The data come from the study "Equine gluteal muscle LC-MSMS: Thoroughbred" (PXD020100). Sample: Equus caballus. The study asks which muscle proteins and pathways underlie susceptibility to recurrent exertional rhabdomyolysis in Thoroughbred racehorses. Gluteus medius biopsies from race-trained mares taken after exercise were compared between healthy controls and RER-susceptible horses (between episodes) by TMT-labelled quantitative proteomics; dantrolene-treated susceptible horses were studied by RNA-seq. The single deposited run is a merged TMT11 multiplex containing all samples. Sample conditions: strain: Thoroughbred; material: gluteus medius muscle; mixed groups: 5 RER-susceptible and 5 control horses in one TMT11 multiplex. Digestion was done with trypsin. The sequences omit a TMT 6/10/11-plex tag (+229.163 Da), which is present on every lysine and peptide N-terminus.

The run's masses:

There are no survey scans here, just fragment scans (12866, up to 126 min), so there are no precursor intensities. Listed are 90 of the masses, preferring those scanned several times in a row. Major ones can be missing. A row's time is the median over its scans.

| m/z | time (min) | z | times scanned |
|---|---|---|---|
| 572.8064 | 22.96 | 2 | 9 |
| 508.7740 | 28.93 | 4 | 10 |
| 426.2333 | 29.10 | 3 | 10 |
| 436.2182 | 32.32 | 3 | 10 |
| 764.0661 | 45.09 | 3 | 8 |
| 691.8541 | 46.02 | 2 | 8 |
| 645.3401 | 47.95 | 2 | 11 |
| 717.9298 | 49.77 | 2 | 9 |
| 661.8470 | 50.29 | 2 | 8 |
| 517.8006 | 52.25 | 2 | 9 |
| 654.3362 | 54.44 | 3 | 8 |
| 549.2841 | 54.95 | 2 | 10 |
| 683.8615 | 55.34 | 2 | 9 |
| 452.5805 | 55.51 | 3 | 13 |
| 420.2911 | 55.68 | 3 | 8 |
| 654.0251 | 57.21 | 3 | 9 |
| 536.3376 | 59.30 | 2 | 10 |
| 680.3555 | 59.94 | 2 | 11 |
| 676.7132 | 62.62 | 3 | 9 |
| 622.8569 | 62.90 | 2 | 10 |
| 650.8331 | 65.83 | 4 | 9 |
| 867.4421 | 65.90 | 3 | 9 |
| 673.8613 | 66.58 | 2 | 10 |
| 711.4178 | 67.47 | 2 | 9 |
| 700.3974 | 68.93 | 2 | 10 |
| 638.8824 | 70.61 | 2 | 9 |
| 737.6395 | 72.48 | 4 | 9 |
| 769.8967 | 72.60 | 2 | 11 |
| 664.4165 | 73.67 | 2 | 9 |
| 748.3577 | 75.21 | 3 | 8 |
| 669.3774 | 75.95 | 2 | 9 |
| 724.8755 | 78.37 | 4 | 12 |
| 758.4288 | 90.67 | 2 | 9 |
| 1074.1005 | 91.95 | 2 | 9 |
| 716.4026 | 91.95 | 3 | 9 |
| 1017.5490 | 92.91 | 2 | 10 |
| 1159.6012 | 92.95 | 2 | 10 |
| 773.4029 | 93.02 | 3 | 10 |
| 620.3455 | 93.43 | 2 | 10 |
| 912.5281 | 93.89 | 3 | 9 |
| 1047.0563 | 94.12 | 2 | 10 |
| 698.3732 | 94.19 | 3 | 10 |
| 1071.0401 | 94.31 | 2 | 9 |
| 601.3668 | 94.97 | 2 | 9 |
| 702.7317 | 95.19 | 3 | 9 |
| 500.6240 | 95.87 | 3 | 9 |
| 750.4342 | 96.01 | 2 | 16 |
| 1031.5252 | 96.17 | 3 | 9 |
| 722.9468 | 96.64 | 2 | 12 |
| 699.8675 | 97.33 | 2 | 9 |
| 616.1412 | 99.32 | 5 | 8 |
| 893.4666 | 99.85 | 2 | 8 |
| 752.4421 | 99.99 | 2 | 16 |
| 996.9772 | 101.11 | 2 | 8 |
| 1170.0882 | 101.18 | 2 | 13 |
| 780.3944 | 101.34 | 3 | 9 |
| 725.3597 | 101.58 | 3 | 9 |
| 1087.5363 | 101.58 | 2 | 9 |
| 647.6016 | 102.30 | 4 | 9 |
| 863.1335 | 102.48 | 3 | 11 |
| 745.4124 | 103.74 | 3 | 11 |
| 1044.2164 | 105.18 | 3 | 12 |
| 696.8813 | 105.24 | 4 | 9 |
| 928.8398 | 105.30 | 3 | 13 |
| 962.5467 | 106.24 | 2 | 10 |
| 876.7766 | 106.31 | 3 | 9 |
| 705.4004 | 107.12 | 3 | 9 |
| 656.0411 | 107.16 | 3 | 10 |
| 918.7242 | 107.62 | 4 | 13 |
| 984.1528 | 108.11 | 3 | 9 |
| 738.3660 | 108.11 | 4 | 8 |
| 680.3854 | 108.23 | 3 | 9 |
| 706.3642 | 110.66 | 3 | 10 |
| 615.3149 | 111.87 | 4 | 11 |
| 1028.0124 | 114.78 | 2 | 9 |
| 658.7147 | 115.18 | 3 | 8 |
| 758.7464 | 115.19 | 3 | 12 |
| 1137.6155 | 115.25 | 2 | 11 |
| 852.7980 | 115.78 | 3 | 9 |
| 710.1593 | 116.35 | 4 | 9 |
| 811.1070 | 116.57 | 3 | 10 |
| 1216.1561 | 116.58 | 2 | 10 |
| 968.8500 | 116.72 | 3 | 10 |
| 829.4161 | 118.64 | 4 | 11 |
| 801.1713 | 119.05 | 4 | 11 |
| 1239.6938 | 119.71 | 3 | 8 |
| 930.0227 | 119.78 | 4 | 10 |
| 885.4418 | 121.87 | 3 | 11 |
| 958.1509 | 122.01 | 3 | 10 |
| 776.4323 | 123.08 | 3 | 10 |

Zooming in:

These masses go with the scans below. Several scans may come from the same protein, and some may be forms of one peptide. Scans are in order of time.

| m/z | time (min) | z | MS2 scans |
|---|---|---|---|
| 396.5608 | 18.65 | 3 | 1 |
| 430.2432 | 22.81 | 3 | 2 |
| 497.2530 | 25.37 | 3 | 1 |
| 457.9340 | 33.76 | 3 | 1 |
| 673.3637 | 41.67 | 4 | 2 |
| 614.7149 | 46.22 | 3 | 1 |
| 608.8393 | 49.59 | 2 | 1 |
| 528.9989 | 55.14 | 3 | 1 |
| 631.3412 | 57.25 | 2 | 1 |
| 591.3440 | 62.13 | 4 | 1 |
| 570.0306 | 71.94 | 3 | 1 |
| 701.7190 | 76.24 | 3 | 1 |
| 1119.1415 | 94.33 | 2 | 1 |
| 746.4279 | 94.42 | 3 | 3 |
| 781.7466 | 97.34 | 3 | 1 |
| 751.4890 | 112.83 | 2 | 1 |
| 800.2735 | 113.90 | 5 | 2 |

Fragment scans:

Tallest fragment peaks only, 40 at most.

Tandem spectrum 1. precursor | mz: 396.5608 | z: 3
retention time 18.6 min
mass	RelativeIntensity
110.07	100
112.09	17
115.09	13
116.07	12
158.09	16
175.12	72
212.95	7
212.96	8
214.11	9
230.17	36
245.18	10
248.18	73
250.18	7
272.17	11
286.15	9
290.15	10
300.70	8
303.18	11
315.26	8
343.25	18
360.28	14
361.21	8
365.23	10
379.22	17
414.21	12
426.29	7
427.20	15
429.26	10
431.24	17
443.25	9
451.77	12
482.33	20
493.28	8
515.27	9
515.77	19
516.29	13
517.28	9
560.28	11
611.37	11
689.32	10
Peak identities: [(175.12, "y1"), (230.17, "tag ion"), (482.33, "b2-NH3"), (343.25, "b1"), (379.22, "b4^2"), (112.09, "immonium R-NH3"), (431.24, "y3"), (158.09, "y1-NH3"), (414.21, "y3-NH3"), (611.37, "b3-NH3"), (303.18, "y2"), (560.28, "y4"), (689.32, "y5"), (286.15, "y2-NH3"), (443.25, "b5^2"), (315.26, "a1"), (250.18, "b2^2")]
Candidates, best first:
  LREEQQR, 99%
From: Plectin (PLEC, A0A9L0RSR0)

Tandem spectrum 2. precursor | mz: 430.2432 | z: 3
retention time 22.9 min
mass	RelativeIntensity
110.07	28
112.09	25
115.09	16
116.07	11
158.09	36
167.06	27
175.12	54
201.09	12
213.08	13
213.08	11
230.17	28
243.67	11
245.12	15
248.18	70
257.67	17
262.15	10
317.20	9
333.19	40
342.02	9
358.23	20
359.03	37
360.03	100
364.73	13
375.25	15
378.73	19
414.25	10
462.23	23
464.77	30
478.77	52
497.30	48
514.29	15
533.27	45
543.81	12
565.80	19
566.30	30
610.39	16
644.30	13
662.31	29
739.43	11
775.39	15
Peak identities: [(175.12, "y1"), (478.77, "b6^2"), (497.30, "b2-NH3"), (533.27, "y5"), (333.19, "y3"), (158.09, "y1-NH3"), (662.31, "y6"), (230.17, "tag ion"), (112.09, "immonium R-NH3"), (462.23, "y4"), (358.23, "b1"), (378.73, "b4^2"), (257.67, "b2^2"), (610.39, "b3-NH3"), (775.39, "y7"), (245.12, "y2-NH3"), (514.29, "b7^2"), (644.30, "y6-H2O"), (201.09, "int. EA"), (739.43, "b4-NH3"), (262.15, "y2"), (414.25, "b5^2")]
Candidates, best first:
  QRLEAEASR, 99%
From: Plectin (PLEC, A0A9L0RSR0)

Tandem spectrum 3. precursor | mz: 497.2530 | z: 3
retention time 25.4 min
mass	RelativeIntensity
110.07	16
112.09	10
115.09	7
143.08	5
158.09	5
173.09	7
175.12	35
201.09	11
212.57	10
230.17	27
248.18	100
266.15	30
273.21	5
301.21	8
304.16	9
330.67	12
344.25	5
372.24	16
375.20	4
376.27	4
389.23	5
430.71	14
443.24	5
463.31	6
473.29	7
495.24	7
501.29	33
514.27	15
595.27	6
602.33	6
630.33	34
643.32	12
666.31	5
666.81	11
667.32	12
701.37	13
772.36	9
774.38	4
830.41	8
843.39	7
Peak identities: [(175.12, "y1"), (630.33, "b4"), (501.29, "b3"), (266.15, "y4^2"), (230.17, "tag ion"), (372.24, "b2"), (514.27, "y4-NH3"), (430.71, "y7^2"), (701.37, "b5"), (643.32, "y5-NH3"), (330.67, "y5^2"), (201.09, "int. AE"), (112.09, "immonium R-NH3"), (772.36, "y6-NH3"), (304.16, "y2"), (301.21, "b1"), (830.41, "b6"), (495.24, "y8^2"), (173.09, "int. AE-CO"), (843.39, "y7-NH3"), (473.29, "a3"), (602.33, "a4"), (595.27, "y10^2"), (158.09, "y1-NH3"), (273.21, "a1"), (344.25, "a2"), (443.24, "y3-NH3")]
Candidates, best first:
  AAEEAEEARER, 99%
From: Plectin (PLEC, A0A9L0RSR0)

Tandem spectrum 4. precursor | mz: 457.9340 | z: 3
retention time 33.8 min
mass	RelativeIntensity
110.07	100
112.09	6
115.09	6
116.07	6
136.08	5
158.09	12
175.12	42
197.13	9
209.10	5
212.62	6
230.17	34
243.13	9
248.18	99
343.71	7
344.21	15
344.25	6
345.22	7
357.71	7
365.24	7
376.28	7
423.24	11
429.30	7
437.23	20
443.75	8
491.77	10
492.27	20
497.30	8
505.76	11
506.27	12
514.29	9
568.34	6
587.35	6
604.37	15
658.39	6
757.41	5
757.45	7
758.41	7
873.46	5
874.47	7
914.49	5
Peak identities: [(175.12, "y1"), (230.17, "tag ion"), (158.09, "y1-NH3"), (514.29, "b7^2"), (497.30, "b2-NH3"), (345.22, "y3"), (357.71, "b4^2"), (112.09, "immonium R-NH3"), (587.35, "y5"), (658.39, "y6"), (568.34, "b3-NH3"), (914.49, "b6")]
Candidates, best first:
  RQAEAELAVR, 99%
From: Plectin (PLEC, A0A9L0RSR0)

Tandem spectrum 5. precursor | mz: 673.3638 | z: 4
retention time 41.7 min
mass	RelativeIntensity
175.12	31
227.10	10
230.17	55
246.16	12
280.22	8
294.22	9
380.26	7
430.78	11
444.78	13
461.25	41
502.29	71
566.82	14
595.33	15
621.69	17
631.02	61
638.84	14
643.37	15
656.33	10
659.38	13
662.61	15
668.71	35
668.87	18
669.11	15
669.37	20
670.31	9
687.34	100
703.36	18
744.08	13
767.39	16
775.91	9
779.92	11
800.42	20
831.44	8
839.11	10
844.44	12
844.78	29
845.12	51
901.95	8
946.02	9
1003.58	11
Peak identities: [(687.34, "y6"), (502.29, "b5^2"), (631.02, "b11^3"), (230.17, "tag ion"), (461.25, "y4"), (668.71, "b12^3"), (175.12, "y1"), (669.37, "p-NH3^4 M+1"), (800.42, "y7"), (703.36, "b9^2"), (668.87, "p-H2O^4"), (767.39, "b10^2"), (669.11, "p-NH3^4"), (595.33, "b7^2"), (643.37, "y9^2"), (638.84, "b8^2"), (566.82, "b6^2"), (444.78, "b4^2"), (744.08, "b14^3"), (844.44, "y13^2"), (779.92, "y12^2"), (1003.58, "b5"), (227.10, "int. PE"), (294.22, "b1^2"), (946.02, "b11^2"), (670.31, "y6-NH3"), (901.95, "y14^2"), (380.26, "b3^2")]
Candidates, best first:
  KATEDEGSEQKIPEATNR, 99%
From: Antithrombin-III (SERPINC1, A0A9L0S3J2)

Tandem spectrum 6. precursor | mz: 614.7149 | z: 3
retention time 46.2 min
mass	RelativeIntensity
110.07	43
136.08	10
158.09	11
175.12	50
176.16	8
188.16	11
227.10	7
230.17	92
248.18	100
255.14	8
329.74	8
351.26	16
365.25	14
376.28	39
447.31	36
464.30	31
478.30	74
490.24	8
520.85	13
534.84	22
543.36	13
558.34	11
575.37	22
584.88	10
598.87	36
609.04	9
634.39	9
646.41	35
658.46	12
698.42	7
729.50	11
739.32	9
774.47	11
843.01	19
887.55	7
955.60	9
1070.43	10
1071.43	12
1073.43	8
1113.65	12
Peak identities: [(230.17, "tag ion"), (478.30, "b5^2"), (376.28, "y1"), (598.87, "b7^2"), (447.31, "y2"), (646.41, "y4"), (575.37, "y3"), (534.84, "b6^2"), (365.25, "b3^2"), (658.46, "b2"), (1113.65, "y8"), (729.50, "b3"), (774.47, "y5"), (558.34, "y3-NH3"), (609.04, "p-NH3^3"), (955.60, "b5"), (634.39, "b8^2"), (329.74, "b2^2"), (227.10, "int. PE"), (698.42, "b9^2"), (887.55, "y6")]
Candidates, best first:
  AKAPELQAQAK, 99%
From: Apolipoprotein A-II (APOA2, A0A9L0R4P3)

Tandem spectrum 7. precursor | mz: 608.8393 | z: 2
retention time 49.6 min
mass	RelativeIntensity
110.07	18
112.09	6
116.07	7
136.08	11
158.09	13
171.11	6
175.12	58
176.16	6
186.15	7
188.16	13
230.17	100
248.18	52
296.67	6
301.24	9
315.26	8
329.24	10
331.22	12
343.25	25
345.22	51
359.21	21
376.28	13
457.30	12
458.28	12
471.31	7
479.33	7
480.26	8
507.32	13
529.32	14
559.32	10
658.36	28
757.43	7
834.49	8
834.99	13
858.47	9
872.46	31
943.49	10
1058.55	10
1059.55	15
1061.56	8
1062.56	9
Peak identities: [(230.17, "tag ion"), (175.12, "y1"), (345.22, "y3"), (872.46, "b6"), (658.36, "b4"), (359.21, "b1"), (529.32, "b3"), (158.09, "y1-NH3"), (331.22, "a1"), (458.28, "b2"), (559.32, "y5"), (943.49, "b7"), (858.47, "y8"), (757.43, "b5"), (112.09, "immonium R-NH3"), (171.11, "int. VA")]
Candidates, best first:
  EVAEVDAVR, 99%
From: Plectin (PLEC, A0A9L0RSR0)

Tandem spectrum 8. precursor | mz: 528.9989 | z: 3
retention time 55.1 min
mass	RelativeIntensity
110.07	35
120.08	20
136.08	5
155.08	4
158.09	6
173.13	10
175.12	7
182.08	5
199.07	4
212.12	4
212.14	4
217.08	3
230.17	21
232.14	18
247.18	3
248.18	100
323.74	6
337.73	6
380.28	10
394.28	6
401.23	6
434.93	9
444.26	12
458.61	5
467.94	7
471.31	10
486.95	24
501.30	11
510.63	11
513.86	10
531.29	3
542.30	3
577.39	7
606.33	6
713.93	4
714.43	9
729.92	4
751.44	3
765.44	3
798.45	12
Peak identities: [(230.17, "tag ion"), (232.14, "y2"), (798.45, "y8"), (471.31, "b5^2"), (175.12, "y1"), (577.39, "b7^2"), (158.09, "y1-NH3"), (337.73, "b2^2"), (394.28, "b3^2"), (531.29, "y5")]
Candidates, best first:
  SKLPGIVAEGR, 99%
From: Antithrombin-III (SERPINC1, A0A9L0S3J2)

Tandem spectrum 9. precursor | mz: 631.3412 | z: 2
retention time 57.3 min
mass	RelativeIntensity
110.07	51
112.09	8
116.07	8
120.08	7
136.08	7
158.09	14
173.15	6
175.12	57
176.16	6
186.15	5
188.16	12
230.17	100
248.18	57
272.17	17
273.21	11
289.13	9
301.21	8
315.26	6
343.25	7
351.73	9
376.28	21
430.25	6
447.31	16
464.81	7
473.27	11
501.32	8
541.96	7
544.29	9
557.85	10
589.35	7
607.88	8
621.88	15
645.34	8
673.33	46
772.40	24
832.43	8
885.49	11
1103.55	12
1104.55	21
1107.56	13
Peak identities: [(230.17, "tag ion"), (175.12, "y1"), (673.33, "b4"), (772.40, "b5"), (158.09, "y1-NH3"), (273.21, "a1"), (885.49, "b6"), (289.13, "y2-NH3"), (544.29, "b3"), (112.09, "immonium R-NH3"), (301.21, "b1"), (645.34, "a4"), (832.43, "y7"), (589.35, "y5"), (430.25, "b2")]
Candidates, best first:
  AENEVLAMR, 99%
From: B-cell receptor-associated protein (BCAP31, A0A3Q2HD05)

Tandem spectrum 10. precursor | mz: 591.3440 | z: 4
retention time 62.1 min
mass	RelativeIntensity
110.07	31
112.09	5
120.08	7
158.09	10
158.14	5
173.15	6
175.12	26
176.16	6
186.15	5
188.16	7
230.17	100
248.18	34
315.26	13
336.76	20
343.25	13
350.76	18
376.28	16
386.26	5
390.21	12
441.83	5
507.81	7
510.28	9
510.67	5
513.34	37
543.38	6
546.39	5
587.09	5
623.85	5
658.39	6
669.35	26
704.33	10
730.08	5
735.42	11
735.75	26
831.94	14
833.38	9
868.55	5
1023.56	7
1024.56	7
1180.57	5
Peak identities: [(230.17, "tag ion"), (513.34, "b5^2"), (669.35, "y9^2"), (175.12, "y1"), (350.76, "b2^2"), (831.94, "y12^2"), (343.25, "b1"), (315.26, "a1"), (390.21, "y3"), (704.33, "y6"), (158.09, "y1-NH3"), (833.38, "y7"), (120.08, "immonium F"), (658.39, "b11^3"), (112.09, "immonium R-NH3"), (510.67, "b7^3"), (587.09, "p-NH3^4")]
Candidates, best first:
  LKPLDFKENAEQSR, 99%
From: Antithrombin-III (SERPINC1, A0A9L0S3J2)

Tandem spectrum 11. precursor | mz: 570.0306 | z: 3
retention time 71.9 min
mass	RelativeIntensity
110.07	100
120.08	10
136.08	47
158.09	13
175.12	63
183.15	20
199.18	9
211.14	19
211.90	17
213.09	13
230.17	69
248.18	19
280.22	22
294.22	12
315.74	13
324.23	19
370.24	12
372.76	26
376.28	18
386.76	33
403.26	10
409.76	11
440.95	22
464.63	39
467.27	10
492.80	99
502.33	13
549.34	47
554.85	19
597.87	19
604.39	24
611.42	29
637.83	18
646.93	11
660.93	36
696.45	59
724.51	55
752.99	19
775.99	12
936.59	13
Peak identities: [(492.80, "b5^2"), (230.17, "tag ion"), (175.12, "y1"), (724.51, "y6"), (549.34, "b6^2"), (386.76, "b3^2"), (611.42, "y5"), (324.23, "int. LPI"), (597.87, "b7^2"), (936.59, "y8"), (158.09, "y1-NH3"), (294.22, "b1^2")]
Candidates, best first:
  KANPDLPILIR, 99%
From: NADH dehydrogenase [ubiquinone] 1 alpha subcomplex subunit 2 (LOC111772123, A0A3Q2H4Z9)

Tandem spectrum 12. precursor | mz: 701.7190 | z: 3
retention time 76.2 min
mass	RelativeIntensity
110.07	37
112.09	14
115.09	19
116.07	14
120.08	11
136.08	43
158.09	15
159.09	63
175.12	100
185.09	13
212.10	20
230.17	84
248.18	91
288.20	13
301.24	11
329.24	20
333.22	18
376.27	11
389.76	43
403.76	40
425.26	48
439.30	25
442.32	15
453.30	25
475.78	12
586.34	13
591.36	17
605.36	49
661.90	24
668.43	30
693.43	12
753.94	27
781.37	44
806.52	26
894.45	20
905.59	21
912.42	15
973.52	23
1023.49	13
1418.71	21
Peak identities: [(175.12, "y1"), (230.17, "tag ion"), (605.36, "b9^2"), (781.37, "y6"), (136.08, "immonium Y"), (668.43, "b4-NH3"), (753.94, "b12^2"), (661.90, "b10^2"), (1418.71, "y12"), (329.24, "b1"), (894.45, "y7"), (158.09, "y1-NH3"), (442.32, "b2"), (112.09, "immonium R-NH3"), (1023.49, "y8"), (475.78, "b7-NH3^2"), (301.24, "a1")]
Candidates, best first:
  VLSRPNALELPSMYQR, 99%
From: Prohibitin (PHB2, F6XXH8)

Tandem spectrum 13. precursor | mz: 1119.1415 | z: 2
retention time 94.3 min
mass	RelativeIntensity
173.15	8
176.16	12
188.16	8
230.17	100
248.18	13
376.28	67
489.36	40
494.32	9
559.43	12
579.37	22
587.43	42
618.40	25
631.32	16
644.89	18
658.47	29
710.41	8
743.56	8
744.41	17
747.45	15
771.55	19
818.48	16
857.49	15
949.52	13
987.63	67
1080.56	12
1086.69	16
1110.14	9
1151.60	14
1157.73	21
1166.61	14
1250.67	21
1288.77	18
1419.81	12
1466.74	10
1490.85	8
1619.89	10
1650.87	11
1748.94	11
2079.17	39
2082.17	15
Peak identities: [(230.17, "tag ion"), (376.28, "y1"), (489.36, "y2"), (618.40, "y3"), (747.45, "y4"), (1110.14, "p-H2O^2")]
Candidates, best first:
  SKQAFTQQIEELK, 80%

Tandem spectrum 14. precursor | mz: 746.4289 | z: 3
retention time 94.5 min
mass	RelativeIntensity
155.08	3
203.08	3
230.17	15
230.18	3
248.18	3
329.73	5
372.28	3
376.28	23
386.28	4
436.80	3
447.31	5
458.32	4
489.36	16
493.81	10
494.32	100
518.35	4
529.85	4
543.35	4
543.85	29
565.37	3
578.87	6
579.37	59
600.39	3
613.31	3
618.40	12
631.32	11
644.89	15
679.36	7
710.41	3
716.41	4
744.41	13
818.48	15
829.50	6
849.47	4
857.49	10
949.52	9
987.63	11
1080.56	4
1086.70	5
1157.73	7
Peak identities: [(376.28, "y1"), (489.36, "y2"), (230.17, "tag ion"), (329.73, "b2^2")]
Candidates, best first:
  KARSNPQVYMDIK, 30%
From: Peptidyl-prolyl cis-trans isomerase E (A0A9L0TF16), if the peptide is right

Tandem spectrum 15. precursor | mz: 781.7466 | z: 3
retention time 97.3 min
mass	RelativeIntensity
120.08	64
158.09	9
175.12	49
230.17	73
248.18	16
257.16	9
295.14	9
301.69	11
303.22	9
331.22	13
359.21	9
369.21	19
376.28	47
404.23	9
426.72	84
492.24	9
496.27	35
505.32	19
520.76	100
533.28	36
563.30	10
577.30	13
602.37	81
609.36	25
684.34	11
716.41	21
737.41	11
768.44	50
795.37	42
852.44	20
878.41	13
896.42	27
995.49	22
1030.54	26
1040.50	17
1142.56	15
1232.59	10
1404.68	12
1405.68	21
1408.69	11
Peak identities: [(520.76, "b7^2"), (426.72, "b5^2"), (602.37, "y3"), (230.17, "tag ion"), (120.08, "immonium F"), (376.28, "y1"), (496.27, "b2"), (609.36, "b3"), (716.41, "y4"), (852.44, "b5"), (505.32, "y2"), (369.21, "b4^2"), (1040.50, "b7"), (331.22, "a1"), (577.30, "b8^2"), (301.69, "y3^2"), (684.34, "b10^2"), (737.41, "b4"), (492.24, "b6^2"), (359.21, "b1")]
Candidates, best first:
  EHLQDMGLVDLFNPEK, 99%
From: Antithrombin-III (SERPINC1, A0A9L0S3J2)

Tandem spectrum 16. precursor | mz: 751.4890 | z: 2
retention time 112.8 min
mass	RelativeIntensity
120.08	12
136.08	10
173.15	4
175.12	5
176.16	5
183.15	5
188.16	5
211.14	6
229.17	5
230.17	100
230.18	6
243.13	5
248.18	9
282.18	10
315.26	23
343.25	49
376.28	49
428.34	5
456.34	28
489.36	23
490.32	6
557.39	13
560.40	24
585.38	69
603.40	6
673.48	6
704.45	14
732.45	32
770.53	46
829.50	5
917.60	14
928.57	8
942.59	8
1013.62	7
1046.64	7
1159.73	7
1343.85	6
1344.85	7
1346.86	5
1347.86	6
Peak identities: [(230.17, "tag ion"), (585.38, "b3"), (376.28, "y1"), (343.25, "b1"), (770.53, "y5"), (732.45, "b4"), (456.34, "b2"), (560.40, "y3"), (489.36, "y2"), (315.26, "a1"), (704.45, "a4"), (917.60, "y6"), (557.39, "a3"), (120.08, "immonium F"), (282.18, "int. PLA"), (942.59, "b6"), (1013.62, "b7"), (1159.73, "y8"), (1046.64, "y7"), (673.48, "y4"), (211.14, "int. PL"), (183.15, "int. PL-CO"), (829.50, "b5"), (428.34, "a2"), (243.13, "int. LE")]
Candidates, best first:
  LLEFPLALK, 99%
From: Stress-induced-phosphoprotein 1 (STIP1, F7E1X2)

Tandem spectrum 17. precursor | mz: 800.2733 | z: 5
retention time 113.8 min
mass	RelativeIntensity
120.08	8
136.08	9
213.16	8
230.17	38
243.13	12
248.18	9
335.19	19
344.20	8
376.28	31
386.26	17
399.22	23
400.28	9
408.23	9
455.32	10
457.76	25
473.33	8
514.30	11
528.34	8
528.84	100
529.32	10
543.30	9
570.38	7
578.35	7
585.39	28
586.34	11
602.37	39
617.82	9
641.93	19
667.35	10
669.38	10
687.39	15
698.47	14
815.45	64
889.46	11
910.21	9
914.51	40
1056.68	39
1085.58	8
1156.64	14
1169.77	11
Peak identities: [(528.84, "y5^2"), (815.45, "b6"), (914.51, "b7"), (602.37, "y3"), (1056.68, "y5"), (230.17, "tag ion"), (376.28, "y1"), (585.39, "y6^2"), (641.93, "y7^2"), (687.39, "b5"), (1156.64, "b9"), (698.47, "y8^2"), (243.13, "int. IE"), (586.34, "b4"), (1169.77, "y6"), (889.46, "int. PFKGDD"), (455.32, "int. PK"), (529.32, "b3"), (669.38, "b5-H2O"), (910.21, "y18^3"), (400.28, "b2"), (213.16, "int. VI"), (120.08, "immonium F")]
Candidates, best first:
  VAEGTQVIELPFKGDDITMVLILPKPEK, 99%
From: Antithrombin-III (SERPINC1, A0A9L0S3J2)

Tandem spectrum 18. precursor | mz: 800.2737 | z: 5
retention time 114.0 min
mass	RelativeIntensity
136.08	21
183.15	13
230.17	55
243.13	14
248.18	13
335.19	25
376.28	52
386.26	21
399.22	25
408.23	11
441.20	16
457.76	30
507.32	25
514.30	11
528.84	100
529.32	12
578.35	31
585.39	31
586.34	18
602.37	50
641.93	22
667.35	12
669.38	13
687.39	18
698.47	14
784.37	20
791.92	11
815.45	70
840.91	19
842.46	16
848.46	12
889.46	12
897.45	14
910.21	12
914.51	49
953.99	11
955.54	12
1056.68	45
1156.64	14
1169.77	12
Same precursor as scan 17 and at about the same time. Recurring here: scan 17's y3, y5, y5^2, y6, y6^2, y7^2, y8^2 and y18^3.
Peak identities: [(528.84, "y5^2"), (815.45, "b6"), (230.17, "tag ion"), (376.28, "y1"), (602.37, "y3"), (914.51, "b7"), (1056.68, "y5"), (585.39, "y6^2"), (641.93, "y7^2"), (586.34, "b4"), (687.39, "b5"), (243.13, "int. IE"), (698.47, "y8^2"), (1156.64, "b9"), (669.38, "b5-H2O"), (1169.77, "y6"), (529.32, "b3"), (910.21, "y18^3"), (889.46, "int. PFKGDD")]
Candidates, best first:
  VAEGTQVIELPFKGDDITMVLILPKPEK, 90%
From: Antithrombin-III (SERPINC1, A0A9L0S3J2)

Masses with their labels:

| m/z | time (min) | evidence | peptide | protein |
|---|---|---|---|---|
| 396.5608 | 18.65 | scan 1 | LREEQQR | PLEC |
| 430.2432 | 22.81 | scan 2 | QRLEAEASR | PLEC |
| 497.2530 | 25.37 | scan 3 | AAEEAEEARER | PLEC |
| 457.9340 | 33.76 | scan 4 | RQAEAELAVR | PLEC |
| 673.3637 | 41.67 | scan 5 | KATEDEGSEQKIPEATNR | SERPINC1 |
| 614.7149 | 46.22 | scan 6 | AKAPELQAQAK | APOA2 |
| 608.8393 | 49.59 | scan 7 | EVAEVDAVR | PLEC |
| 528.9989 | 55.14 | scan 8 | SKLPGIVAEGR | SERPINC1 |
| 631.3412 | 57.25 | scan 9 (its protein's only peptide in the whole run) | AENEVLAMR | BCAP31 (rests on one peptide) |
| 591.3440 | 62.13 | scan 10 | LKPLDFKENAEQSR | SERPINC1 |
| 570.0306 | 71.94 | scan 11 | KANPDLPILIR | NADH dehydrogenase [ubiquinone] 1 alpha subcomplex subunit 2 (A0A3Q2H4Z9) |
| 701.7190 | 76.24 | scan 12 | VLSRPNALELPSMYQR | PHB2 |
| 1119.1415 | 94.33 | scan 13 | SKQAFTQQIEELK (uncertain) | - |
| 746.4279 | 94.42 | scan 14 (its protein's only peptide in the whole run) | KARSNPQVYMDIK (only a guess) | Peptidyl-prolyl cis-trans isomerase E (A0A9L0TF16), if the peptide is right (rests on one peptide) |
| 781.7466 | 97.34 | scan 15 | EHLQDMGLVDLFNPEK | SERPINC1 |
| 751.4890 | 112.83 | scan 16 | LLEFPLALK | STIP1 |
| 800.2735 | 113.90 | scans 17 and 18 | VAEGTQVIELPFKGDDITMVLILPKPEK | SERPINC1 |

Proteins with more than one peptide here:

- Scans 1, 2, 3, 4 and 7: 5 peptides of Plectin (PLEC, A0A9L0RSR0). These scans cover residues 1741-1750, 2017-2025, 2319-2329, 2760-2766 and 3239-3247 of its 4777 residues.
- Scans 5, 8, 10, 15, 17 and 18: 5 peptides of Antithrombin-III (SERPINC1, A0A9L0S3J2). These scans cover residues 123-140, 264-277, 357-384 and 427-453 of its 524 residues.